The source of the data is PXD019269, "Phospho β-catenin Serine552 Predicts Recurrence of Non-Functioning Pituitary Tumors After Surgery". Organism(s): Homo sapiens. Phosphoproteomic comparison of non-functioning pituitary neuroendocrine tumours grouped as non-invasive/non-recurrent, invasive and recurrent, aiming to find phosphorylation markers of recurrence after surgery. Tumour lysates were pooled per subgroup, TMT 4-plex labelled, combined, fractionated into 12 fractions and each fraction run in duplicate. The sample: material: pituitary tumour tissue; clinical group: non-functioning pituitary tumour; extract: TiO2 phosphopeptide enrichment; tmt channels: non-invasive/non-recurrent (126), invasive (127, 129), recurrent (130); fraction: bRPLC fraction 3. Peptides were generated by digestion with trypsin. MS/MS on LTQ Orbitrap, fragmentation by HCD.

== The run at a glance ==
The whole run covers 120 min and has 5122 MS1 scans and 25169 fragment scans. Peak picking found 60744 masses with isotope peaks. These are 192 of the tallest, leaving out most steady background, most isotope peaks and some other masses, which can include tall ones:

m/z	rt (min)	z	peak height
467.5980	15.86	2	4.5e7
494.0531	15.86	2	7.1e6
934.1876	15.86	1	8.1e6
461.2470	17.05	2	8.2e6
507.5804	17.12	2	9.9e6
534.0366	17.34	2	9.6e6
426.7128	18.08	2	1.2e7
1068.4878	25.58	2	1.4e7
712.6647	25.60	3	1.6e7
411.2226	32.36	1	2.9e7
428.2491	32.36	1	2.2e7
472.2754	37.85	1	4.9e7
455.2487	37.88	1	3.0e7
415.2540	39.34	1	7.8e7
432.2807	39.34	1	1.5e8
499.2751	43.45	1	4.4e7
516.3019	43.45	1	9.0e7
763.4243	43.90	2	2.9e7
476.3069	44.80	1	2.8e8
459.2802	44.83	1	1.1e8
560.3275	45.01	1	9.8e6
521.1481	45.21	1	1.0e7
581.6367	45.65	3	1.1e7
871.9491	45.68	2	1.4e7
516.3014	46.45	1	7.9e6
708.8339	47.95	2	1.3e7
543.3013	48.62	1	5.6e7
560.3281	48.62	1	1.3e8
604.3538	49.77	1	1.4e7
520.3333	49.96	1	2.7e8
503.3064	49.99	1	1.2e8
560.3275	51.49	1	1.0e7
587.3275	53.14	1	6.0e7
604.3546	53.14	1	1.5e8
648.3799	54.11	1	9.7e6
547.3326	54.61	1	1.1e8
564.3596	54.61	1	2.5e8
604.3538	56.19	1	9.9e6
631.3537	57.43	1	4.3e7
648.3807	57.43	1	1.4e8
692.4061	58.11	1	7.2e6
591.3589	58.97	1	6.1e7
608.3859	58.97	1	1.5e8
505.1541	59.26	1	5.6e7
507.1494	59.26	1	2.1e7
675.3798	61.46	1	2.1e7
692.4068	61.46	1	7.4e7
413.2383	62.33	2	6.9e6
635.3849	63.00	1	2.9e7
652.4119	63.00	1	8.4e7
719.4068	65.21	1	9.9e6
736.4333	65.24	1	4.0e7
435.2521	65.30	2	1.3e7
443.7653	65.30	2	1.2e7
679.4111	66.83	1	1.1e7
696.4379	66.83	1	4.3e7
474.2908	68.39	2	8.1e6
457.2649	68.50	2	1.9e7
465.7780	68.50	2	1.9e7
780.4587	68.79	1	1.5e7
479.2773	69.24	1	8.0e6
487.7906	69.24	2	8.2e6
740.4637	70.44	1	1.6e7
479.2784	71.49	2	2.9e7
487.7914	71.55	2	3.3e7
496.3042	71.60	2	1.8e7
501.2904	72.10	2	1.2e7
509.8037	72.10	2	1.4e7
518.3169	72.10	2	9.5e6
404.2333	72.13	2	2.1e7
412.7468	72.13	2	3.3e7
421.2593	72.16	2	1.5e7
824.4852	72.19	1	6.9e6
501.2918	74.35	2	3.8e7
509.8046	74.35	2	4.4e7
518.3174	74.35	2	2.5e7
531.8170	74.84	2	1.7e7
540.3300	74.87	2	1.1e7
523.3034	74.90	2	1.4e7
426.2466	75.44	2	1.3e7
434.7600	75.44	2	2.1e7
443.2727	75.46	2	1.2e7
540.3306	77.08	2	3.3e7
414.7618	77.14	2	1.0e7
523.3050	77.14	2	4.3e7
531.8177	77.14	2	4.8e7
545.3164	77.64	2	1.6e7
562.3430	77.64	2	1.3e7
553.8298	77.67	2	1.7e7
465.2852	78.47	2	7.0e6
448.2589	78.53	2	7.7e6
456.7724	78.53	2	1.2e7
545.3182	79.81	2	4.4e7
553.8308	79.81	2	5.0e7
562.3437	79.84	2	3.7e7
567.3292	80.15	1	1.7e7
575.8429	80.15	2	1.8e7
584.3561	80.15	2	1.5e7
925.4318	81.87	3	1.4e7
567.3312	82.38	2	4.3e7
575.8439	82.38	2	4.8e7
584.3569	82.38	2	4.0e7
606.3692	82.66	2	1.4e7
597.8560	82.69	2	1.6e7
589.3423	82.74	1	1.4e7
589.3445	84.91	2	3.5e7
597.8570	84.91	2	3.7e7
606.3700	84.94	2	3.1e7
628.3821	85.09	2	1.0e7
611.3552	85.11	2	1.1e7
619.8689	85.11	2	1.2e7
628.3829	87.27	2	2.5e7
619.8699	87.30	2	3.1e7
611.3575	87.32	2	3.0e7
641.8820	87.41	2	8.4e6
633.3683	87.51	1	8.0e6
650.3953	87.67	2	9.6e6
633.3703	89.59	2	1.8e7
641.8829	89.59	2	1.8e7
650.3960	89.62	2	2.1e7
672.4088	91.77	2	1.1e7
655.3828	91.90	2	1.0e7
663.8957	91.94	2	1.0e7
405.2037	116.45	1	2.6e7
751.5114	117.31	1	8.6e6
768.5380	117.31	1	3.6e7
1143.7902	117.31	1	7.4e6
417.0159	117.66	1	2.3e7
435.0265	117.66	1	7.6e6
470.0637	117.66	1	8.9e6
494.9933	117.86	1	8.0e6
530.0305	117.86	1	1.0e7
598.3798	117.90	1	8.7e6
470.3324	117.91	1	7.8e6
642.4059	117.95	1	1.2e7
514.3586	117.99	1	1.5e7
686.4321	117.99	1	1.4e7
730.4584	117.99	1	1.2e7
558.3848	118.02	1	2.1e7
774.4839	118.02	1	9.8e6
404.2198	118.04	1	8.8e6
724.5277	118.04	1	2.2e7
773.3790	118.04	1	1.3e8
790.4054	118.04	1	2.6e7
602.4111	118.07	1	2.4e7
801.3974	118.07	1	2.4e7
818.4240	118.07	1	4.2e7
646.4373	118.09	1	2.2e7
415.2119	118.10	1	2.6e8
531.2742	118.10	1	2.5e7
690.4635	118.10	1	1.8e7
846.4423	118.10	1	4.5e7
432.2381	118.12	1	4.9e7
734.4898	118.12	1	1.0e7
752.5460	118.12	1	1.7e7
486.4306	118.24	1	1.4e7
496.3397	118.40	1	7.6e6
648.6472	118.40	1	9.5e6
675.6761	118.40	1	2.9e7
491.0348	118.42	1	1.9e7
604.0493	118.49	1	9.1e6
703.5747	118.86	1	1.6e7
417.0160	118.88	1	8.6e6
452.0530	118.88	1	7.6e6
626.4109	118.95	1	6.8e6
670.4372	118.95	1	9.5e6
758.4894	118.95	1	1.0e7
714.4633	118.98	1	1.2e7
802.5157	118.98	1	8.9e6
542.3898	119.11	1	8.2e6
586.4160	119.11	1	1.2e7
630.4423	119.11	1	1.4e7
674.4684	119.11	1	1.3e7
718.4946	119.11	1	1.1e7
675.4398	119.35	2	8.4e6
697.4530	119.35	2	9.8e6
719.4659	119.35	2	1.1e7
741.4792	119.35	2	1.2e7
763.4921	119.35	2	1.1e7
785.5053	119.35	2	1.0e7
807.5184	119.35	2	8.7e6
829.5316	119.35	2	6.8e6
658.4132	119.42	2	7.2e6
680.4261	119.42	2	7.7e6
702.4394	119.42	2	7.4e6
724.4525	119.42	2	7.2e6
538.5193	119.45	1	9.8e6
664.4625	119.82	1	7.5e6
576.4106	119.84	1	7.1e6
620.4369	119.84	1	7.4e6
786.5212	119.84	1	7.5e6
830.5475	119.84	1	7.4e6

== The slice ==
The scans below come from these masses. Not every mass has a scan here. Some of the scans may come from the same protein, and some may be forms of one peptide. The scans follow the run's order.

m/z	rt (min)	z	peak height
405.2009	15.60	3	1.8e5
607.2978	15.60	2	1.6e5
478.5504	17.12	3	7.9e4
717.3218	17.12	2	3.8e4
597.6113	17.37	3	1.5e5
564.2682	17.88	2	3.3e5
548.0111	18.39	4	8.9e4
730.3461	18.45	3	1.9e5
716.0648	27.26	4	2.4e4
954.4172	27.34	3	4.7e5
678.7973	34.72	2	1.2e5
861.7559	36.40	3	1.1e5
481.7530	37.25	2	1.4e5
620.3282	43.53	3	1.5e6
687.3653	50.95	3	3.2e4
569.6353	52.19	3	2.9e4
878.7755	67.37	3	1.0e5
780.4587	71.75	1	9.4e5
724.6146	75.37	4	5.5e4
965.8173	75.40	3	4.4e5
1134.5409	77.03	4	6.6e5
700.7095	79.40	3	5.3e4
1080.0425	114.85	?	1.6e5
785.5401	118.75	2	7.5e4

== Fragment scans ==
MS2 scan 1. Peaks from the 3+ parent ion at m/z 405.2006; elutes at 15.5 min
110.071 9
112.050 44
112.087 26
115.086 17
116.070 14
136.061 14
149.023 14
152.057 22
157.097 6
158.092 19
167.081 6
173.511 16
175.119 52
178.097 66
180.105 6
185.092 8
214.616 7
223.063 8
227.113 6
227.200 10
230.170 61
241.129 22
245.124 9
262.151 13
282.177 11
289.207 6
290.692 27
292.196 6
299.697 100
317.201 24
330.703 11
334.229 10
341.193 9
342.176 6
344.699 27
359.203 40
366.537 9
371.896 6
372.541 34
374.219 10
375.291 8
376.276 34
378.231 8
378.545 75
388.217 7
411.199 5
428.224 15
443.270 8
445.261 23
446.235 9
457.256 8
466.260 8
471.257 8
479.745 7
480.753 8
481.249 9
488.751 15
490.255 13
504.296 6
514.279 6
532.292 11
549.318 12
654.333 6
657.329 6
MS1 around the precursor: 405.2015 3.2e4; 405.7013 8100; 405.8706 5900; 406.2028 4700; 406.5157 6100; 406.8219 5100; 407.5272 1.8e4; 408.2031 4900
Peptide: [TMT6plex]-SQSRS[Phospho]PSR [98%]
From: Serine/arginine-rich splicing factor 4 (SRSF4, Q08170) (or a close relative)
Labelled peaks:
110.071 9 ?
112.050 44 ?
112.087 26 imm. R-NH3
115.086 17 ?
116.070 14 ?
136.061 14 ?
149.023 14 ?
152.057 22 ?
157.097 6 ?
158.092 19 y1-NH3
167.081 6 ?
173.511 16 ?
175.119 52 y1
178.097 66 ?
180.105 6 y3(2+)
185.092 8 ?
214.616 7 y4-H3PO4(2+)
223.063 8 ?
227.113 6 ?
227.200 10 ?
230.170 61 whole tag
241.129 22 ?
245.124 9 y2-NH3
262.151 13 y2
282.177 11 ?
289.207 6 a1
290.692 27 ?
292.196 6 ?
299.697 100 ?
317.201 24 b1
330.703 11 ?
334.229 10 ?
341.193 9 y3-H2O
342.176 6 y3-NH3
344.699 27 b4(2+)
359.203 40 y3
366.537 9 ?
371.896 6 ?
372.541 34 precursor-H3PO4(3+)
374.219 10 ?
375.291 8 ?
376.276 34 ?
378.231 8 ?
378.545 75 ?
388.217 7 ?
411.199 5 ?
428.224 15 y4-H3PO4
443.270 8 ?
445.261 23 b2
446.235 9 ?
457.256 8 ?
466.260 8 ?
471.257 8 b7-H3PO4(2+)
479.745 7 ?
480.753 8 ?
481.249 9 ?
488.751 15 ?
490.255 13 ?
504.296 6 a3
514.279 6 b3-H2O
532.292 11 b3
549.318 12 ?
654.333 6 ?
657.329 6 ?

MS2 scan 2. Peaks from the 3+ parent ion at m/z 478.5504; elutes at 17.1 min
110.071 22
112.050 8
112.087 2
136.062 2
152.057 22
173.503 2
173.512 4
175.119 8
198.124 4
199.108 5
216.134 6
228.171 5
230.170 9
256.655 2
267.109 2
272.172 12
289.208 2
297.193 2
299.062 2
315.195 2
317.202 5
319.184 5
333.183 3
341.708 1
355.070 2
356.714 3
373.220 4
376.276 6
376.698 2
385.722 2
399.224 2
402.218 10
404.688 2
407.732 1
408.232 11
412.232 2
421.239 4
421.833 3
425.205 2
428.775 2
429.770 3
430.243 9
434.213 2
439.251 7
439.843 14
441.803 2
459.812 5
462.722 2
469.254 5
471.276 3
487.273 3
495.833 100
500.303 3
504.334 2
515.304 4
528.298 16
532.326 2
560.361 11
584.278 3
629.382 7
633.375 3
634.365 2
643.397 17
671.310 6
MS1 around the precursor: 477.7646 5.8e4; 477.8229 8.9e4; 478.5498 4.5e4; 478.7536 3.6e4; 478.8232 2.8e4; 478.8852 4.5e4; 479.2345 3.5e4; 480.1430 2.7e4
Peptide: [TMT6plex]-SPGGHSDGAS[Phospho]PR [99%]
From: Tensin-2 (TNS2, Q63HR2)
Labelled peaks:
110.071 22 imm. H
112.050 8 ?
112.087 2 imm. R-NH3
136.062 2 ?
152.057 22 ?
173.503 2 ?
173.512 4 ?
175.119 8 y1
198.124 4 ?
199.108 5 ?
216.134 6 ?
228.171 5 ?
230.170 9 whole tag
256.655 2 ?
267.109 2 ?
272.172 12 y2
289.208 2 a1
297.193 2 ?
299.062 2 ?
315.195 2 ?
317.202 5 b1
319.184 5 ?
333.183 3 b5(2+)
341.708 1 ?
355.070 2 ?
356.714 3 ?
373.220 4 ?
376.276 6 ?
376.698 2 b6(2+)
385.722 2 ?
399.224 2 ?
402.218 10 ?
404.688 2 y8-H3PO4(2+)
407.732 1 ?
408.232 11 ?
412.232 2 y4-H3PO4
421.239 4 ?
421.833 3 ?
425.205 2 b7-H2O(2+)
428.775 2 ?
429.770 3 ?
430.243 9 ?
434.213 2 b7(2+)
439.251 7 ?
439.843 14 ?
441.803 2 ?
459.812 5 ?
462.722 2 b8(2+)
469.254 5 y5-H3PO4
471.276 3 b3
487.273 3 ?
495.833 100 ?
500.303 3 a4
504.334 2 ?
515.304 4 ?
528.298 16 b4
532.326 2 ?
560.361 11 ?
584.278 3 y6-H3PO4
629.382 7 ?
633.375 3 ?
634.365 2 ?
643.397 17 ?
671.310 6 y7-H3PO4

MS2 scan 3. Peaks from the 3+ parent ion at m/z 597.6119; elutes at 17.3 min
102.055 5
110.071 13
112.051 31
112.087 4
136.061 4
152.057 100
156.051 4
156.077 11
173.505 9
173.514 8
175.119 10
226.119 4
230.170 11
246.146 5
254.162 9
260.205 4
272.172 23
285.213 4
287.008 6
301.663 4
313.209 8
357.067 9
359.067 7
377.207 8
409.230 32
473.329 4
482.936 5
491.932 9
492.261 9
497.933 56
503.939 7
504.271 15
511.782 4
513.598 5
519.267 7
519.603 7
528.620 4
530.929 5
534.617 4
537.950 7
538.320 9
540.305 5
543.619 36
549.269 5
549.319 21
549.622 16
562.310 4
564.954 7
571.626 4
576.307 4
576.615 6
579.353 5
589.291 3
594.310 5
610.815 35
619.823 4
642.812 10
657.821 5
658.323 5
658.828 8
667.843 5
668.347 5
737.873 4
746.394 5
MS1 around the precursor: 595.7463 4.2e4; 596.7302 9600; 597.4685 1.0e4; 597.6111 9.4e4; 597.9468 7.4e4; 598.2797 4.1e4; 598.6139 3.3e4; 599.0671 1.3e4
Peptide: [TMT6plex]-M[Oxidation]PQPSSGRES[Phospho]PRH [80%]; else [TMT6plex]-M[Oxidation]PQPS[Phospho]SGRESPRH [5%]; else [TMT6plex]-M[Oxidation]PQPSS[Phospho]GRESPRH [5%]
The peaks do not settle the modification site.
From: NADH dehydrogenase [ubiquinone] flavoprotein 3, mitochondrial (NDUFV3, P56181)
Labelled peaks (first sequence):
102.055 5 imm. E
110.071 13 imm. H
112.051 31 ?
112.087 4 imm. R-NH3
136.061 4 ?
152.057 100 ?
156.051 4 ?
156.077 11 y1
173.505 9 ?
173.514 8 ?
175.119 10 ?
226.119 4 ?
230.170 11 whole tag
246.146 5 ?
254.162 9 ?
260.205 4 ?
272.172 23 ?
285.213 4 ?
287.008 6 ?
301.663 4 ?
313.209 8 ?
357.067 9 ?
359.067 7 ?
377.207 8 b1
409.230 32 y3
473.329 4 ?
482.936 5 ?
491.932 9 ?
492.261 9 ?
497.933 56 ?
503.939 7 ?
504.271 15 ?
511.782 4 ?
513.598 5 ?
519.267 7 ?
519.603 7 ?
528.620 4 ?
530.929 5 ?
534.617 4 ?
537.950 7 ?
538.320 9 b3-CH4SO
540.305 5 ?
543.619 36 ?
549.269 5 ?
549.319 21 ?
549.622 16 ?
562.310 4 ?
564.954 7 precursor-H3PO4(3+)
571.626 4 ?
576.307 4 ?
576.615 6 ?
579.353 5 ?
589.291 3 ?
594.310 5 ?
610.815 35 ?
619.823 4 ?
642.812 10 b10-H3PO4(2+)
657.821 5 ?
658.323 5 ?
658.828 8 y12-H3PO4(2+)
667.843 5 ?
668.347 5 ?
737.873 4 ?
746.394 5 ?

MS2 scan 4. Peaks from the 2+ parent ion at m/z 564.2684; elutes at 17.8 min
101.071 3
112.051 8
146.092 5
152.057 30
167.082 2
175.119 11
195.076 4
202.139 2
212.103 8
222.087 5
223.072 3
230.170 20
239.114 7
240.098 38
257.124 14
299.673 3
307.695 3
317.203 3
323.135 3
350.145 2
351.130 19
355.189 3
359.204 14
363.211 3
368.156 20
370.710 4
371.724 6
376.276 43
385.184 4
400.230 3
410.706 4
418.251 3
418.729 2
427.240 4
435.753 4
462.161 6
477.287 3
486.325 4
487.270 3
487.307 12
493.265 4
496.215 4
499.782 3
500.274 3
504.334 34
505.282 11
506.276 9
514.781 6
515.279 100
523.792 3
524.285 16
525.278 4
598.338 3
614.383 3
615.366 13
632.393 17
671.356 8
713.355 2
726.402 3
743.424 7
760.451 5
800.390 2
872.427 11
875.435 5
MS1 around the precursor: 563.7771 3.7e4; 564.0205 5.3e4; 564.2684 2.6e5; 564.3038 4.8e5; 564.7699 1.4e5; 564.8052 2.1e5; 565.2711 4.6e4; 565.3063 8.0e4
Peptide: [TMT6plex]-STSPS[Phospho]PSR [95%]
From: U2 snRNP-associated SURP motif-containing protein (U2SURP, O15042) (or a close relative)
Labelled peaks:
101.071 3 ?
112.051 8 ?
146.092 5 ?
152.057 30 ?
167.082 2 ?
175.119 11 y1
195.076 4 ?
202.139 2 ?
212.103 8 ?
222.087 5 ?
223.072 3 ?
230.170 20 whole tag
239.114 7 ?
240.098 38 ?
257.124 14 ?
299.673 3 ?
307.695 3 ?
317.203 3 b1
323.135 3 ?
350.145 2 ?
351.130 19 ?
355.189 3 ?
359.204 14 y3
363.211 3 ?
368.156 20 ?
370.710 4 ?
371.724 6 ?
376.276 43 ?
385.184 4 ?
400.230 3 ?
410.706 4 ?
418.251 3 b2
418.729 2 ?
427.240 4 ?
435.753 4 ?
462.161 6 ?
477.287 3 a3
486.325 4 ?
487.270 3 b3-H2O
487.307 12 ?
493.265 4 ?
496.215 4 ?
499.782 3 ?
500.274 3 ?
504.334 34 ?
505.282 11 b3
506.276 9 ?
514.781 6 ?
515.279 100 precursor-H3PO4(2+)
523.792 3 ?
524.285 16 ?
525.278 4 y5-H3PO4
598.338 3 ?
614.383 3 ?
615.366 13 ?
632.393 17 ?
671.356 8 b5-H3PO4
713.355 2 y7-H3PO4
726.402 3 ?
743.424 7 ?
760.451 5 ?
800.390 2 ?
872.427 11 ?
875.435 5 ?

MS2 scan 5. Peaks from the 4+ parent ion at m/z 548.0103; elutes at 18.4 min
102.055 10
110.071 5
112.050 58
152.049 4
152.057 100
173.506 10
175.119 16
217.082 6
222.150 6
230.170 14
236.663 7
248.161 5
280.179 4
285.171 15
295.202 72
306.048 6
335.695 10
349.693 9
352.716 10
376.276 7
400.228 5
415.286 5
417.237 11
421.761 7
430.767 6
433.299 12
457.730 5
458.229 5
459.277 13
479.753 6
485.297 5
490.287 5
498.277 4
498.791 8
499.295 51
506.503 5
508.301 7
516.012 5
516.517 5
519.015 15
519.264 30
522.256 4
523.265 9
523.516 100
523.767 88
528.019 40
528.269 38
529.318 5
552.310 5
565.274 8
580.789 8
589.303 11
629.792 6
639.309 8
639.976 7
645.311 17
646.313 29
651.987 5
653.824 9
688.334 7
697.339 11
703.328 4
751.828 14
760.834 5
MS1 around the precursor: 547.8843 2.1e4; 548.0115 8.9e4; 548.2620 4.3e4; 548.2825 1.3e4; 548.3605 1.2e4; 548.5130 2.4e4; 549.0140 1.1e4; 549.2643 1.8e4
Peptide: [TMT6plex]-GRGS[Phospho]ESEQSEEDGK[TMT6plex]R [98%]
From: AP-3 complex subunit beta-2 (AP3B2, Q13367)
Labelled peaks:
102.055 10 imm. E
110.071 5 ?
112.050 58 ?
152.049 4 ?
152.057 100 ?
173.506 10 ?
175.119 16 y1
217.082 6 ?
222.150 6 b2(2+)
230.170 14 whole tag
236.663 7 ?
248.161 5 ?
280.179 4 ?
285.171 15 b4-H3PO4(2+)
295.202 72 y3(2+)
306.048 6 ?
335.695 10 ?
349.693 9 b5-H3PO4(2+)
352.716 10 y4(2+)
376.276 7 ?
400.228 5 ?
415.286 5 ?
417.237 11 y5(2+)
421.761 7 ?
430.767 6 ?
433.299 12 ?
457.730 5 b7-H3PO4(2+)
458.229 5 b7-H3PO4(2+) M+1
459.277 13 ?
479.753 6 ?
485.297 5 ?
490.287 5 ?
498.277 4 ?
498.791 8 ?
499.295 51 ?
506.503 5 ?
508.301 7 ?
516.012 5 ?
516.517 5 ?
519.015 15 ?
519.264 30 ?
522.256 4 ?
523.265 9 ?
523.516 100 precursor-H3PO4(4+)
523.767 88 precursor-H3PO4(4+) M+1
528.019 40 ?
528.269 38 ?
529.318 5 ?
552.310 5 ?
565.274 8 b9-H3PO4(2+)
580.789 8 y8-NH3(2+)
589.303 11 y8(2+)
629.792 6 b10-H3PO4(2+)
639.309 8 ?
639.976 7 ?
645.311 17 y9-NH3(2+)
646.313 29 ?
651.987 5 ?
653.824 9 y9(2+)
688.334 7 y10-H2O(2+)
697.339 11 y10(2+)
703.328 4 ?
751.828 14 b12-H3PO4(2+)
760.834 5 ?

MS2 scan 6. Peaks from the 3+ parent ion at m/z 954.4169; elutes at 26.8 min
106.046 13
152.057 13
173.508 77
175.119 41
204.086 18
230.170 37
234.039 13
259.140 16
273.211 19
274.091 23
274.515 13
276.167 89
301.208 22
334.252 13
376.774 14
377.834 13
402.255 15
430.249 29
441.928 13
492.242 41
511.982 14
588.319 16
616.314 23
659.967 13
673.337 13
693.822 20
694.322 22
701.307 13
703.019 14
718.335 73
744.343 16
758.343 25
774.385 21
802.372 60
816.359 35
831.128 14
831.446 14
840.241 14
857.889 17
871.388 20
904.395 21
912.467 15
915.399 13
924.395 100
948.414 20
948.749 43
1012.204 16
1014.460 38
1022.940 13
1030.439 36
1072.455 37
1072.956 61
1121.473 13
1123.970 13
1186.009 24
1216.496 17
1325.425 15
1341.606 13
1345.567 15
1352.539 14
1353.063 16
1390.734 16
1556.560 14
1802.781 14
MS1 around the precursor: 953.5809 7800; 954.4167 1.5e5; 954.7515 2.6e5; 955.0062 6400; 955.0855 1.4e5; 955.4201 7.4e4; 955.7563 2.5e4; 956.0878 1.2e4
Peptide: [TMT6plex]-AEGEGEPDSEREPESEGEPESETR [99%]
From: Transcription elongation factor A protein-like 2 (TCEAL2, Q9H3H9)
Labelled peaks:
106.046 13 ?
152.057 13 ?
173.508 77 ?
175.119 41 y1
204.086 18 ?
230.170 37 whole tag
234.039 13 ?
259.140 16 y2-NH3
273.211 19 a1
274.091 23 ?
274.515 13 ?
276.167 89 y2
301.208 22 b1
334.252 13 ?
376.774 14 ?
377.834 13 ?
402.255 15 a2
430.249 29 b2
441.928 13 ?
492.242 41 y4
511.982 14 ?
588.319 16 a4
616.314 23 b4
659.967 13 ?
673.337 13 b5
693.822 20 b11(2+)
694.322 22 b11(2+) M+1
701.307 13 y6-NH3
703.019 14 ?
718.335 73 y6
744.343 16 ?
758.343 25 b12(2+)
774.385 21 a6
802.372 60 b6
816.359 35 y14(2+)
831.128 14 ?
831.446 14 ?
840.241 14 ?
857.889 17 ?
871.388 20 b14(2+)
904.395 21 y8
912.467 15 ?
915.399 13 y16-H2O(2+)
924.395 100 y16(2+)
948.414 20 precursor-H2O(3+)
948.749 43 precursor-NH3(3+)
1012.204 16 ?
1014.460 38 b8
1022.940 13 ?
1030.439 36 y18(2+)
1072.455 37 b18(2+)
1072.956 61 b18(2+) M+1
1121.473 13 ?
1123.970 13 ?
1186.009 24 ?
1216.496 17 y22(2+)
1325.425 15 ?
1341.606 13 ?
1345.567 15 ?
1352.539 14 ?
1353.063 16 ?
1390.734 16 ?
1556.560 14 ?
1802.781 14 ?

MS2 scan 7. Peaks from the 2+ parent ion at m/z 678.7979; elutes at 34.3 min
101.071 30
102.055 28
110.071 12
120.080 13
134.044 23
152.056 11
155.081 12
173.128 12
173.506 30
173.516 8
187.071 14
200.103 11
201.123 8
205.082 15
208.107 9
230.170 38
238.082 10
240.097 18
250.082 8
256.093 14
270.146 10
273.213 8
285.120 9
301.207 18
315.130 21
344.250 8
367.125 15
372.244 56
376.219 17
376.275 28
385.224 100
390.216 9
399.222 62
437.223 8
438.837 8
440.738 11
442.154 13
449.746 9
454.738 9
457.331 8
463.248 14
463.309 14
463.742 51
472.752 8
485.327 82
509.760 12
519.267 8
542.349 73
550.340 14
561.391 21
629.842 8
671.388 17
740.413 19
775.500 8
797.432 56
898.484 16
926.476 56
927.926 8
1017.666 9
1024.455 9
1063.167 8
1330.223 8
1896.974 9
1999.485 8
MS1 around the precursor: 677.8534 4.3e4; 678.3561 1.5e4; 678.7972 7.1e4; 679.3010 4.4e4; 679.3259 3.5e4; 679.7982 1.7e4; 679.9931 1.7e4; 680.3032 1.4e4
Peptide: [TMT6plex]-AALGES[Phospho]GEQAD [99%]
From: Receptor-type tyrosine-protein phosphatase N2 (PTPRN2, Q92932)
Labelled peaks:
101.071 30 imm. Q
102.055 28 imm. E
110.071 12 ?
120.080 13 ?
134.044 23 y1
152.056 11 ?
155.081 12 ?
173.128 12 ?
173.506 30 ?
173.516 8 ?
187.071 14 y2-H2O
200.103 11 ?
201.123 8 ?
205.082 15 y2
208.107 9 ?
230.170 38 whole tag
238.082 10 ?
240.097 18 ?
250.082 8 ?
256.093 14 ?
270.146 10 ?
273.213 8 a1
285.120 9 ?
301.207 18 b1
315.130 21 y3-H2O
344.250 8 a2
367.125 15 ?
372.244 56 b2
376.219 17 ?
376.275 28 ?
385.224 100 ?
390.216 9 ?
399.222 62 ?
437.223 8 ?
438.837 8 ?
440.738 11 ?
442.154 13 ?
449.746 9 ?
454.738 9 ?
457.331 8 a3
463.248 14 ?
463.309 14 ?
463.742 51 ?
472.752 8 ?
485.327 82 b3
509.760 12 ?
519.267 8 ?
542.349 73 b4
550.340 14 ?
561.391 21 ?
629.842 8 ?
671.388 17 b5
740.413 19 b6-H3PO4
775.500 8 ?
797.432 56 b7-H3PO4
898.484 16 ?
926.476 56 b8-H3PO4
927.926 8 ?
1017.666 9 ?
1024.455 9 b8
1063.167 8 ?
1330.223 8 ?
1896.974 9 ?
1999.485 8 ?

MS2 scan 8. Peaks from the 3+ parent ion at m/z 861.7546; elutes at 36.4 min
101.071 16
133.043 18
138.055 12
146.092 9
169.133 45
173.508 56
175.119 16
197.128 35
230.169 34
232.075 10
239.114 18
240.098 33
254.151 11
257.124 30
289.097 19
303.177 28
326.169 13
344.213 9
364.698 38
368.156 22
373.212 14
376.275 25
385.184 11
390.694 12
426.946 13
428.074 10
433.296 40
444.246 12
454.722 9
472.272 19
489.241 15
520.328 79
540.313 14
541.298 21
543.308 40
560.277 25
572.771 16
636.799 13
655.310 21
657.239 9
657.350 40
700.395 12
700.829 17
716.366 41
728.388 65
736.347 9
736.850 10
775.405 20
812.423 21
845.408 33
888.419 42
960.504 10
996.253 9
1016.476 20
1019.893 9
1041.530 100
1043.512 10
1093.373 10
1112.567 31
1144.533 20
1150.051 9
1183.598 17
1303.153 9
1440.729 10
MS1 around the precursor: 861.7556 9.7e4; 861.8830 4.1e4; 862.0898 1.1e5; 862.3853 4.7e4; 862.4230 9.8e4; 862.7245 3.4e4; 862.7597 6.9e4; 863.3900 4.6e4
Peptide: [TMT6plex]-NQANAC[Carbamidomethyl]QQQQAAPVEGVAGEQR [99%]
From: Spectrin alpha chain, erythrocytic 1 (SPTA1, P02549)
Labelled peaks:
101.071 16 imm. Q
133.043 18 imm. C(cam)
138.055 12 ?
146.092 9 ?
169.133 45 ?
173.508 56 ?
175.119 16 y1
197.128 35 ?
230.169 34 whole tag
232.075 10 ?
239.114 18 ?
240.098 33 ?
254.151 11 ?
257.124 30 int. ANA
289.097 19 ?
303.177 28 y2
326.169 13 int. PVE
344.213 9 b1
364.698 38 ?
368.156 22 ?
373.212 14 ?
376.275 25 ?
385.184 11 int. QQQ
390.694 12 ?
426.946 13 ?
428.074 10 ?
433.296 40 ?
444.246 12 ?
454.722 9 ?
472.272 19 b2
489.241 15 y4
520.328 79 ?
540.313 14 ?
541.298 21 ?
543.308 40 b3
560.277 25 y5
572.771 16 ?
636.799 13 ?
655.310 21 ?
657.239 9 ?
657.350 40 b4
700.395 12 a5
700.829 17 ?
716.366 41 y7
728.388 65 b5
736.347 9 ?
736.850 10 ?
775.405 20 ?
812.423 21 ?
845.408 33 y8
888.419 42 b6
960.504 10 ?
996.253 9 ?
1016.476 20 b7
1019.893 9 ?
1041.530 100 y10
1043.512 10 ?
1093.373 10 ?
1112.567 31 y11
1144.533 20 b8
1150.051 9 ?
1183.598 17 y12
1303.153 9 ?
1440.729 10 ?

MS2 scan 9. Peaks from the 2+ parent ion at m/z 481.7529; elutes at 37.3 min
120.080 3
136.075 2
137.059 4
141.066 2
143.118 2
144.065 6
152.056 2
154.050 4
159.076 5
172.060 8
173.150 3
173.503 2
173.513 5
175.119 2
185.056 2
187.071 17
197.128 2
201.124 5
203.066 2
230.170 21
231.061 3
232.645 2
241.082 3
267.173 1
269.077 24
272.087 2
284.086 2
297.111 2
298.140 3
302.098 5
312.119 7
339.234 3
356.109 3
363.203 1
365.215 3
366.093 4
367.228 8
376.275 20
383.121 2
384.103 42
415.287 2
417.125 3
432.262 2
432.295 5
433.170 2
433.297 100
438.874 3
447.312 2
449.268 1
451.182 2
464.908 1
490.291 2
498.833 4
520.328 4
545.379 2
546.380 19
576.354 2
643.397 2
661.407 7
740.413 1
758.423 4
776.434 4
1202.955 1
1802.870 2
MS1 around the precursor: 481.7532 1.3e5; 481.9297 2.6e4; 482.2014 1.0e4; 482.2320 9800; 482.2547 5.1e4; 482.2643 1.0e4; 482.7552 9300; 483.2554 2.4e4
Peptide: DADDLGK[TMT6plex] [99%]
From: Spectrin alpha chain, erythrocytic 1 (SPTA1, P02549)
Labelled peaks:
120.080 3 ?
136.075 2 ?
137.059 4 ?
141.066 2 ?
143.118 2 ?
144.065 6 ?
152.056 2 ?
154.050 4 ?
159.076 5 a2
172.060 8 ?
173.150 3 ?
173.503 2 ?
173.513 5 ?
175.119 2 ?
185.056 2 ?
187.071 17 b2
197.128 2 ?
201.124 5 ?
203.066 2 int. DD-CO
230.170 21 whole tag
231.061 3 int. DD
232.645 2 ?
241.082 3 ?
267.173 1 ?
269.077 24 ?
272.087 2 ?
284.086 2 b3-H2O
297.111 2 ?
298.140 3 ?
302.098 5 b3
312.119 7 ?
339.234 3 ?
356.109 3 ?
363.203 1 ?
365.215 3 ?
366.093 4 ?
367.228 8 ?
376.275 20 y1
383.121 2 ?
384.103 42 ?
415.287 2 y2-H2O
417.125 3 b4
432.262 2 ?
432.295 5 ?
433.170 2 ?
433.297 100 y2
438.874 3 ?
447.312 2 ?
449.268 1 ?
451.182 2 ?
464.908 1 ?
490.291 2 ?
498.833 4 ?
520.328 4 ?
545.379 2 ?
546.380 19 y3
576.354 2 ?
643.397 2 y4-H2O
661.407 7 y4
740.413 1 ?
758.423 4 y5-H2O
776.434 4 y5
1202.955 1 ?
1802.870 2 ?

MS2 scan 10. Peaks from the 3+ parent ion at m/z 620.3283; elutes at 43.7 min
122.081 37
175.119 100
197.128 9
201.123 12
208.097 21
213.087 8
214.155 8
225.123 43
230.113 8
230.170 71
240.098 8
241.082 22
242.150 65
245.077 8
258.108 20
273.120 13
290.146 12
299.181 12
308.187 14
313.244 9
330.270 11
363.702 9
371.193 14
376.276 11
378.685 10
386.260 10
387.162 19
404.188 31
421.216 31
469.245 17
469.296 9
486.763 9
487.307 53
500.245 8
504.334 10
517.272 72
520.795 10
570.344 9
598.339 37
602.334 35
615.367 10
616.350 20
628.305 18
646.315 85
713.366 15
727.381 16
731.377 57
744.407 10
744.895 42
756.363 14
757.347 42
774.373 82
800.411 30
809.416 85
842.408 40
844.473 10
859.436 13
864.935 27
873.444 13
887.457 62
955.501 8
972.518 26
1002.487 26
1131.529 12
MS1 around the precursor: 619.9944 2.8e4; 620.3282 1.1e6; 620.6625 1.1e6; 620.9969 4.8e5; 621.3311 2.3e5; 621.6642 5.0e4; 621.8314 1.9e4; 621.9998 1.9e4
Peptide: [TMT6plex]-AALSRDEILRY[Phospho]SR [80%]; else [TMT6plex]-AALSRDEILRYS[Phospho]R [5%]
The peaks do not settle the modification site.
From: Adenylyltransferase and sulfurtransferase MOCS3 (MOCS3, O95396)
Labelled peaks (first sequence):
122.081 37 ?
175.119 100 y1
197.128 9 ?
201.123 12 ?
208.097 21 ?
213.087 8 ?
214.155 8 ?
225.123 43 ?
230.113 8 ?
230.170 71 whole tag
240.098 8 ?
241.082 22 ?
242.150 65 ?
245.077 8 ?
258.108 20 ?
273.120 13 ?
290.146 12 ?
299.181 12 ?
308.187 14 ?
313.244 9 ?
330.270 11 ?
363.702 9 ?
371.193 14 ?
376.276 11 ?
378.685 10 y5-H2O(2+)
386.260 10 ?
387.162 19 ?
404.188 31 ?
421.216 31 ?
469.245 17 ?
469.296 9 ?
486.763 9 b7(2+)
487.307 53 ?
500.245 8 y7-NH3(2+)
504.334 10 ?
517.272 72 ?
520.795 10 ?
570.344 9 ?
598.339 37 ?
602.334 35 ?
615.367 10 ?
616.350 20 ?
628.305 18 ?
646.315 85 ?
713.366 15 ?
727.381 16 ?
731.377 57 ?
744.407 10 ?
744.895 42 ?
756.363 14 y5-H2O
757.347 42 y5-NH3
774.373 82 y5
800.411 30 ?
809.416 85 ?
842.408 40 ?
844.473 10 ?
859.436 13 ?
864.935 27 ?
873.444 13 ?
887.457 62 y6
955.501 8 b7-NH3
972.518 26 b7
1002.487 26 ?
1131.529 12 y8

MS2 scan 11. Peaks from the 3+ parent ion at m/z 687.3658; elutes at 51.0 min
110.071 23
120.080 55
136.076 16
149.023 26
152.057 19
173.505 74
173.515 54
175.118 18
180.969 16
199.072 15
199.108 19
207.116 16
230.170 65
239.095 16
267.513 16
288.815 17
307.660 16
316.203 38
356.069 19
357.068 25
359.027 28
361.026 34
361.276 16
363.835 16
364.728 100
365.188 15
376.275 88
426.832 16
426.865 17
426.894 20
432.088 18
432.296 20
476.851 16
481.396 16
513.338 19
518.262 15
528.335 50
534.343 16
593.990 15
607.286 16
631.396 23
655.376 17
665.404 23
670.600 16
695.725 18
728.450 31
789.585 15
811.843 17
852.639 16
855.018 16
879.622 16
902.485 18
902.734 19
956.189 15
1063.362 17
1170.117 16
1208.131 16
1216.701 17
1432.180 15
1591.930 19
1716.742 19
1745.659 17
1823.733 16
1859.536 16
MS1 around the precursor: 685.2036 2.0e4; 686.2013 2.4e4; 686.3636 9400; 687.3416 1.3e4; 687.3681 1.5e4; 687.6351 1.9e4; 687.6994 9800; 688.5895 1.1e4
Peptide: [TMT6plex]-AGAVPSS[Phospho]PSTPAPPSAK[TMT6plex] [65%]; else [TMT6plex]-AGAVPS[Phospho]SPSTPAPPSAK[TMT6plex] [15%]; else [TMT6plex]-AGAVPSSPST[Phospho]PAPPSAK[TMT6plex] [10%]
The peaks do not settle the modification site.
From: CLOCK-interacting pacemaker (CIPC, Q9C0C6)
Labelled peaks (first sequence):
110.071 23 ?
120.080 55 ?
136.076 16 ?
149.023 26 ?
152.057 19 ?
173.505 74 ?
173.515 54 ?
175.118 18 ?
180.969 16 ?
199.072 15 ?
199.108 19 ?
207.116 16 ?
230.170 65 whole tag
239.095 16 ?
267.513 16 ?
288.815 17 ?
307.660 16 ?
316.203 38 y4(2+)
356.069 19 ?
357.068 25 ?
359.027 28 ?
361.026 34 ?
361.276 16 ?
363.835 16 ?
364.728 100 y5(2+)
365.188 15 ?
376.275 88 y1
426.832 16 ?
426.865 17 ?
426.894 20 ?
432.088 18 ?
432.296 20 ?
476.851 16 ?
481.396 16 ?
513.338 19 ?
518.262 15 ?
528.335 50 b4
534.343 16 y3
593.990 15 ?
607.286 16 ?
631.396 23 y4
655.376 17 ?
665.404 23 ?
670.600 16 ?
695.725 18 ?
728.450 31 y5
789.585 15 ?
811.843 17 ?
852.639 16 ?
855.018 16 ?
879.622 16 ?
902.485 18 ?
902.734 19 ?
956.189 15 ?
1063.362 17 ?
1170.117 16 ?
1208.131 16 ?
1216.701 17 ?
1432.180 15 ?
1591.930 19 ?
1716.742 19 ?
1745.659 17 ?
1823.733 16 ?
1859.536 16 ?

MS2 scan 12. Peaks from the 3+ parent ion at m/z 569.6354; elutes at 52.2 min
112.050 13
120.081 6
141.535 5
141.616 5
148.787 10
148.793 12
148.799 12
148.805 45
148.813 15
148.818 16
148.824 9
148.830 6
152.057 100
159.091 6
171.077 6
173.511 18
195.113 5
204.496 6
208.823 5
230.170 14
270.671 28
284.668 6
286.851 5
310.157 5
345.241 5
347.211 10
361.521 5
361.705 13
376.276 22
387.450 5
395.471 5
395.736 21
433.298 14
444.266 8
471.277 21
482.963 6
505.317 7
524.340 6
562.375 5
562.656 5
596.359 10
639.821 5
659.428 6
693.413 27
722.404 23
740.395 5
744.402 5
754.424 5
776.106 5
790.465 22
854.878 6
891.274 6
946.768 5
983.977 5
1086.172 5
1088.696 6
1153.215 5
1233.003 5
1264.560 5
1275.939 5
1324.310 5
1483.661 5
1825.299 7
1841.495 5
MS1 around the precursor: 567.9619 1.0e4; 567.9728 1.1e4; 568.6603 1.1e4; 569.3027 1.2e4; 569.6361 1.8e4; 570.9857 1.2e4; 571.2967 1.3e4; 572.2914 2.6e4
Peptide: [TMT6plex]-TAS[Phospho]PPGPPPYGK[TMT6plex] [90%]; else [TMT6plex]-T[Phospho]ASPPGPPPYGK[TMT6plex] [5%]
The peaks do not settle the modification site.
From: Atrophin-1 (ATN1, P54259)
Labelled peaks (first sequence):
112.050 13 ?
120.081 6 ?
141.535 5 ?
141.616 5 ?
148.787 10 ?
148.793 12 ?
148.799 12 ?
148.805 45 ?
148.813 15 ?
148.818 16 ?
148.824 9 ?
148.830 6 ?
152.057 100 ?
159.091 6 ?
171.077 6 ?
173.511 18 ?
195.113 5 ?
204.496 6 ?
208.823 5 ?
230.170 14 whole tag
270.671 28 ?
284.668 6 ?
286.851 5 ?
310.157 5 ?
345.241 5 ?
347.211 10 y4(2+)
361.521 5 ?
361.705 13 ?
376.276 22 y1
387.450 5 ?
395.471 5 ?
395.736 21 y5(2+)
433.298 14 y2
444.266 8 y6(2+)
471.277 21 b3-H3PO4
482.963 6 ?
505.317 7 ?
524.340 6 ?
562.375 5 ?
562.656 5 ?
596.359 10 y3
639.821 5 ?
659.428 6 ?
693.413 27 y4
722.404 23 b6-H3PO4
740.395 5 ?
744.402 5 ?
754.424 5 ?
776.106 5 ?
790.465 22 y5
854.878 6 ?
891.274 6 ?
946.768 5 ?
983.977 5 ?
1086.172 5 ?
1088.696 6 ?
1153.215 5 ?
1233.003 5 ?
1264.560 5 ?
1275.939 5 ?
1324.310 5 ?
1483.661 5 ?
1825.299 7 ?
1841.495 5 ?

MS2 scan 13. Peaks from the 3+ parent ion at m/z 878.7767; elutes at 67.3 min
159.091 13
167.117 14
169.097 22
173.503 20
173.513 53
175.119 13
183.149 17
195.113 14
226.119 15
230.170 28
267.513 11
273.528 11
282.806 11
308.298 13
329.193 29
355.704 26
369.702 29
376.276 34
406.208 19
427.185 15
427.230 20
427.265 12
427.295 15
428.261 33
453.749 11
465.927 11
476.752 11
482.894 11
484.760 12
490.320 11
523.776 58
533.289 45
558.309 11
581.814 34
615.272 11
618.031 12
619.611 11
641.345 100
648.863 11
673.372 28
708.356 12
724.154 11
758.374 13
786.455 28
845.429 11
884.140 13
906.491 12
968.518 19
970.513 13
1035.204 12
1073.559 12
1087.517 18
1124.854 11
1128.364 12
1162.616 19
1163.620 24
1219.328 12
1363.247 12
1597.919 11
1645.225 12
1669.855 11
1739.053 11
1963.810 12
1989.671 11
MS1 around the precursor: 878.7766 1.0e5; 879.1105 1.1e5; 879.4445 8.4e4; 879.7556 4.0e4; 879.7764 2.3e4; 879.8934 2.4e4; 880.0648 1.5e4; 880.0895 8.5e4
Peptide: [TMT6plex]-GDGVT[Phospho]PPAGTAAPAPPPLSQDVPGR [90%]
From: Histone-lysine N-methyltransferase EHMT2 (EHMT2, Q96KQ7)
Labelled peaks:
159.091 13 ?
167.117 14 ?
169.097 22 ?
173.503 20 ?
173.513 53 ?
175.119 13 y1
183.149 17 ?
195.113 14 ?
226.119 15 int. PAG
230.170 28 whole tag
267.513 11 ?
273.528 11 ?
282.806 11 ?
308.298 13 ?
329.193 29 y3
355.704 26 ?
369.702 29 ?
376.276 34 ?
406.208 19 ?
427.185 15 ?
427.230 20 y8-H2O(2+)
427.265 12 ?
427.295 15 ?
428.261 33 y4
453.749 11 ?
465.927 11 ?
476.752 11 ?
482.894 11 ?
484.760 12 y9(2+)
490.320 11 ?
523.776 58 ?
533.289 45 y10(2+)
558.309 11 b4
581.814 34 y11(2+)
615.272 11 ?
618.031 12 ?
619.611 11 ?
641.345 100 b5-H3PO4
648.863 11 ?
673.372 28 ?
708.356 12 ?
724.154 11 ?
758.374 13 y7
786.455 28 ?
845.429 11 ?
884.140 13 ?
906.491 12 b8-H3PO4
968.518 19 y9
970.513 13 ?
1035.204 12 ?
1073.559 12 ?
1087.517 18 ?
1124.854 11 ?
1128.364 12 ?
1162.616 19 y11
1163.620 24 y11 M+1
1219.328 12 ?
1363.247 12 ?
1597.919 11 ?
1645.225 12 ?
1669.855 11 ?
1739.053 11 ?
1963.810 12 ?
1989.671 11 ?

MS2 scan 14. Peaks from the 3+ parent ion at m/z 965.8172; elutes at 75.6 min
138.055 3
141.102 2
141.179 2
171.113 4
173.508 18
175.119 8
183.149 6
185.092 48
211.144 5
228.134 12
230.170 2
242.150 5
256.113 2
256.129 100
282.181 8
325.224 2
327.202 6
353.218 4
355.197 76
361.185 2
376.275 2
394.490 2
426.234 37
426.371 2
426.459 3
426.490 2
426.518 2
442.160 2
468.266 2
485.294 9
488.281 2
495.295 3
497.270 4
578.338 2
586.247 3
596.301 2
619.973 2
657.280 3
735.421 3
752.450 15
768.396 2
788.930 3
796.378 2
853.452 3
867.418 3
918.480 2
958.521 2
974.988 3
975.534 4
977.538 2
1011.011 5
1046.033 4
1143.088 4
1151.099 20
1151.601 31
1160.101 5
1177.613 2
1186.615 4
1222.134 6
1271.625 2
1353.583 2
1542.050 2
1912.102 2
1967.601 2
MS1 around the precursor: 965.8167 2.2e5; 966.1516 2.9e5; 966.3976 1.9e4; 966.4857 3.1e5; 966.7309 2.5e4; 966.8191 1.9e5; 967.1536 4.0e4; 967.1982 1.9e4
Peptide: [Acetyl]-AAAVAAPLAAGGEEAAATTSVPGS[Phospho]PGLPGRR [90%]
From: Leucine-rich repeat and calponin homology domain-containing protein 4 (LRCH4, O75427)
Labelled peaks:
138.055 3 ?
141.102 2 ?
141.179 2 ?
171.113 4 int. AV
173.508 18 ?
175.119 8 y1
183.149 6 int. PL-CO
185.092 48 b2
211.144 5 int. PL
228.134 12 a3
230.170 2 ?
242.150 5 int. AAV
256.113 2 ?
256.129 100 b3
282.181 8 int. APL
325.224 2 ?
327.202 6 a4
353.218 4 int. AAPL
355.197 76 b4
361.185 2 ?
376.275 2 ?
394.490 2 ?
426.234 37 b5
426.371 2 ?
426.459 3 ?
426.490 2 ?
426.518 2 ?
442.160 2 ?
468.266 2 y4-NH3
485.294 9 y4
488.281 2 y10-H3PO4(2+)
495.295 3 ?
497.270 4 b6
578.338 2 int. PGLPGR
586.247 3 ?
596.301 2 ?
619.973 2 ?
657.280 3 ?
735.421 3 y7-NH3
752.450 15 y7
768.396 2 ?
788.930 3 y17-H3PO4(2+)
796.378 2 ?
853.452 3 y18-H3PO4(2+)
867.418 3 ?
918.480 2 ?
958.521 2 ?
974.988 3 y21-H3PO4(2+)
975.534 4 ?
977.538 2 ?
1011.011 5 ?
1046.033 4 y23-H3PO4(2+)
1143.088 4 ?
1151.099 20 y25-H3PO4(2+)
1151.601 31 y25-H3PO4(2+) M+1
1160.101 5 ?
1177.613 2 ?
1186.615 4 y26-H3PO4(2+)
1222.134 6 y27-H3PO4(2+)
1271.625 2 ?
1353.583 2 ?
1542.050 2 ?
1912.102 2 ?
1967.601 2 ?

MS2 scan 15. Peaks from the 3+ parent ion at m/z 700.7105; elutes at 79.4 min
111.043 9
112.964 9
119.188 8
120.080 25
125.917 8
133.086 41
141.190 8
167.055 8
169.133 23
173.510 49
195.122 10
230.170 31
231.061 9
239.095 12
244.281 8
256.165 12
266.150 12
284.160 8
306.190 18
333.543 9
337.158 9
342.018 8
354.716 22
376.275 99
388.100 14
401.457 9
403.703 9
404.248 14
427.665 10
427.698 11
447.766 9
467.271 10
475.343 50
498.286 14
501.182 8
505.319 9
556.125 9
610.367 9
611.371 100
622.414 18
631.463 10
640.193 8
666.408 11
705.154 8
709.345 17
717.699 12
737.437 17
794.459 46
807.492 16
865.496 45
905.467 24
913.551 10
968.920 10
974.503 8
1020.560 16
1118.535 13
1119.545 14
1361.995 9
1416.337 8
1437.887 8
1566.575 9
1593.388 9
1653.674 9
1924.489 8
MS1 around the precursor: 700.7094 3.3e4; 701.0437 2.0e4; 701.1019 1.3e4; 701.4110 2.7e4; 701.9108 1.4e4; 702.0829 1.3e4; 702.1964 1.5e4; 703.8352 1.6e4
Peptide: [TMT6plex]-QAS[Phospho]LPVSGSVAGDFVK[TMT6plex] [99%]
From: Serine/threonine-protein kinase WNK2 (WNK2, Q9Y3S1)
Labelled peaks:
111.043 9 ?
112.964 9 ?
119.188 8 ?
120.080 25 imm. F
125.917 8 ?
133.086 41 ?
141.190 8 ?
167.055 8 ?
169.133 23 ?
173.510 49 ?
195.122 10 ?
230.170 31 whole tag
231.061 9 ?
239.095 12 ?
244.281 8 ?
256.165 12 ?
266.150 12 int. PVS-H2O
284.160 8 int. PVS
306.190 18 ?
333.543 9 ?
337.158 9 ?
342.018 8 ?
354.716 22 ?
376.275 99 y1
388.100 14 ?
401.457 9 ?
403.703 9 ?
404.248 14 ?
427.665 10 ?
427.698 11 ?
447.766 9 ?
467.271 10 ?
475.343 50 y2
498.286 14 b3-H3PO4
501.182 8 ?
505.319 9 ?
556.125 9 ?
610.367 9 ?
611.371 100 b4-H3PO4
622.414 18 y3
631.463 10 ?
640.193 8 ?
666.408 11 ?
705.154 8 ?
709.345 17 b4
717.699 12 ?
737.437 17 y4
794.459 46 y5
807.492 16 b6-H3PO4
865.496 45 y6
905.467 24 b6
913.551 10 ?
968.920 10 ?
974.503 8 ?
1020.560 16 ?
1118.535 13 b9-H2O
1119.545 14 b9-H2O M+1
1361.995 9 ?
1416.337 8 ?
1437.887 8 ?
1566.575 9 ?
1593.388 9 ?
1653.674 9 ?
1924.489 8 ?

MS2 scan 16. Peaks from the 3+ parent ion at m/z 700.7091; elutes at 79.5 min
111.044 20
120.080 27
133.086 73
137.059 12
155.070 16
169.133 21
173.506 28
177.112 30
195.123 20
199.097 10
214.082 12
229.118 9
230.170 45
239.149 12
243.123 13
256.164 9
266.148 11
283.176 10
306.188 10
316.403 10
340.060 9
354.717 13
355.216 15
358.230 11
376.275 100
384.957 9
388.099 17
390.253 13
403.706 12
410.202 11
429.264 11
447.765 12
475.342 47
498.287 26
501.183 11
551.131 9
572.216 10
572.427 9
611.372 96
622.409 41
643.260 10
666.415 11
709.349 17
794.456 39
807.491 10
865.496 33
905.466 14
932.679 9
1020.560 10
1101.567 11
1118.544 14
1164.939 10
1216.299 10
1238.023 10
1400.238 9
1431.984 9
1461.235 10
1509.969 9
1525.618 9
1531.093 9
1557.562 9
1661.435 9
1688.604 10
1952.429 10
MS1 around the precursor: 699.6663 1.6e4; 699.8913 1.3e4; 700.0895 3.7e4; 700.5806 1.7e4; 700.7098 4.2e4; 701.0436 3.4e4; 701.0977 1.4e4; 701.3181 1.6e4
The same precursor as scan 15 and at about the same time. The peaks in common include scan 15's b4, b6, y1, y2, y3, y5 and y6.
Peptide: [TMT6plex]-QAS[Phospho]LPVSGSVAGDFVK[TMT6plex] [99%]
From: Serine/threonine-protein kinase WNK2 (WNK2, Q9Y3S1)
Labelled peaks:
111.044 20 ?
120.080 27 imm. F
133.086 73 ?
137.059 12 ?
155.070 16 ?
169.133 21 ?
173.506 28 ?
177.112 30 ?
195.123 20 ?
199.097 10 ?
214.082 12 ?
229.118 9 ?
230.170 45 whole tag
239.149 12 ?
243.123 13 ?
256.164 9 ?
266.148 11 ?
283.176 10 ?
306.188 10 ?
316.403 10 ?
340.060 9 ?
354.717 13 ?
355.216 15 ?
358.230 11 b1
376.275 100 y1
384.957 9 ?
388.099 17 ?
390.253 13 ?
403.706 12 ?
410.202 11 ?
429.264 11 b2
447.765 12 ?
475.342 47 y2
498.287 26 b3-H3PO4
501.183 11 ?
551.131 9 ?
572.216 10 ?
572.427 9 ?
611.372 96 b4-H3PO4
622.409 41 y3
643.260 10 ?
666.415 11 ?
709.349 17 b4
794.456 39 y5
807.491 10 b6-H3PO4
865.496 33 y6
905.466 14 b6
932.679 9 ?
1020.560 10 ?
1101.567 11 ?
1118.544 14 b9-H2O
1164.939 10 ?
1216.299 10 ?
1238.023 10 ?
1400.238 9 ?
1431.984 9 ?
1461.235 10 ?
1509.969 9 ?
1525.618 9 ?
1531.093 9 ?
1557.562 9 ?
1661.435 9 ?
1688.604 10 ?
1952.429 10 ?

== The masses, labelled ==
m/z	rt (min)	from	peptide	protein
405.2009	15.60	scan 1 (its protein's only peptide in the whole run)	[TMT6plex]-SQSRS[Phospho]PSR	SRSF4 (or a close relative) (rests on one peptide)
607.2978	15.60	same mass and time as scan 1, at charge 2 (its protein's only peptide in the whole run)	[TMT6plex]-SQSRS[Phospho]PSR	SRSF4 (or a close relative) (rests on one peptide)
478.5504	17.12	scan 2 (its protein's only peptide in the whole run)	[TMT6plex]-SPGGHSDGAS[Phospho]PR	TNS2 (rests on one peptide)
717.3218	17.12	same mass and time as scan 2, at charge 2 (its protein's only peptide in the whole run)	[TMT6plex]-SPGGHSDGAS[Phospho]PR	TNS2 (rests on one peptide)
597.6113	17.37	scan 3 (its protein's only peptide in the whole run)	[TMT6plex]-M[Oxidation]PQPSSGRES[Phospho]PRH (site uncertain)	NDUFV3 (rests on one peptide)
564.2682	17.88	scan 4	[TMT6plex]-STSPS[Phospho]PSR	U2SURP (or a close relative)
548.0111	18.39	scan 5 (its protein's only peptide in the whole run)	[TMT6plex]-GRGS[Phospho]ESEQSEEDGK[TMT6plex]R	AP3B2 (rests on one peptide)
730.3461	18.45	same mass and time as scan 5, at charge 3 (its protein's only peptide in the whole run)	[TMT6plex]-GRGS[Phospho]ESEQSEEDGK[TMT6plex]R	AP3B2 (rests on one peptide)
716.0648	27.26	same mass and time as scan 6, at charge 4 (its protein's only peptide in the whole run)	[TMT6plex]-AEGEGEPDSEREPESEGEPESETR	TCEAL2 (rests on one peptide)
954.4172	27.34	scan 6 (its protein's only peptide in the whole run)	[TMT6plex]-AEGEGEPDSEREPESEGEPESETR	TCEAL2 (rests on one peptide)
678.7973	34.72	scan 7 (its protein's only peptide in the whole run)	[TMT6plex]-AALGES[Phospho]GEQAD	PTPRN2 (rests on one peptide)
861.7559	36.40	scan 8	[TMT6plex]-NQANAC[Carbamidomethyl]QQQQAAPVEGVAGEQR	SPTA1
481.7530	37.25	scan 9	DADDLGK[TMT6plex]	SPTA1
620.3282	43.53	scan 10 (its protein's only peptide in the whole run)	[TMT6plex]-AALSRDEILRY[Phospho]SR (site uncertain)	MOCS3 (rests on one peptide)
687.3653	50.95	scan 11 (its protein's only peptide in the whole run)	[TMT6plex]-AGAVPSS[Phospho]PSTPAPPSAK[TMT6plex] (site uncertain)	CIPC (rests on one peptide)
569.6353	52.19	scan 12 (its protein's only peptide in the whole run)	[TMT6plex]-TAS[Phospho]PPGPPPYGK[TMT6plex] (site uncertain)	ATN1 (rests on one peptide)
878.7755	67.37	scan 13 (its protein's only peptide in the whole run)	[TMT6plex]-GDGVT[Phospho]PPAGTAAPAPPPLSQDVPGR	EHMT2 (rests on one peptide)
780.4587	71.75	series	probably an ethoxylated polymer, one of a series 44.026 Da apart in neutral mass	-
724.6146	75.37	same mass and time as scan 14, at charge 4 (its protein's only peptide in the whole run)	[Acetyl]-AAAVAAPLAAGGEEAAATTSVPGS[Phospho]PGLPGRR	LRCH4 (rests on one peptide)
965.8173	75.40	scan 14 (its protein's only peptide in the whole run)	[Acetyl]-AAAVAAPLAAGGEEAAATTSVPGS[Phospho]PGLPGRR	LRCH4 (rests on one peptide)
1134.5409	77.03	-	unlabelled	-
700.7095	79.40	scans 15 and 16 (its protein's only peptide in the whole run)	[TMT6plex]-QAS[Phospho]LPVSGSVAGDFVK[TMT6plex]	WNK2 (rests on one peptide)
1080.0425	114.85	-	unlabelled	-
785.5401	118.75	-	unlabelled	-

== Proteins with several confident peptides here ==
- Scans 8 and 9: 2 peptides of Spectrin alpha chain, erythrocytic 1 (SPTA1, P02549). These scans cover residues 61-67 and 960-981 of its 2419 residues.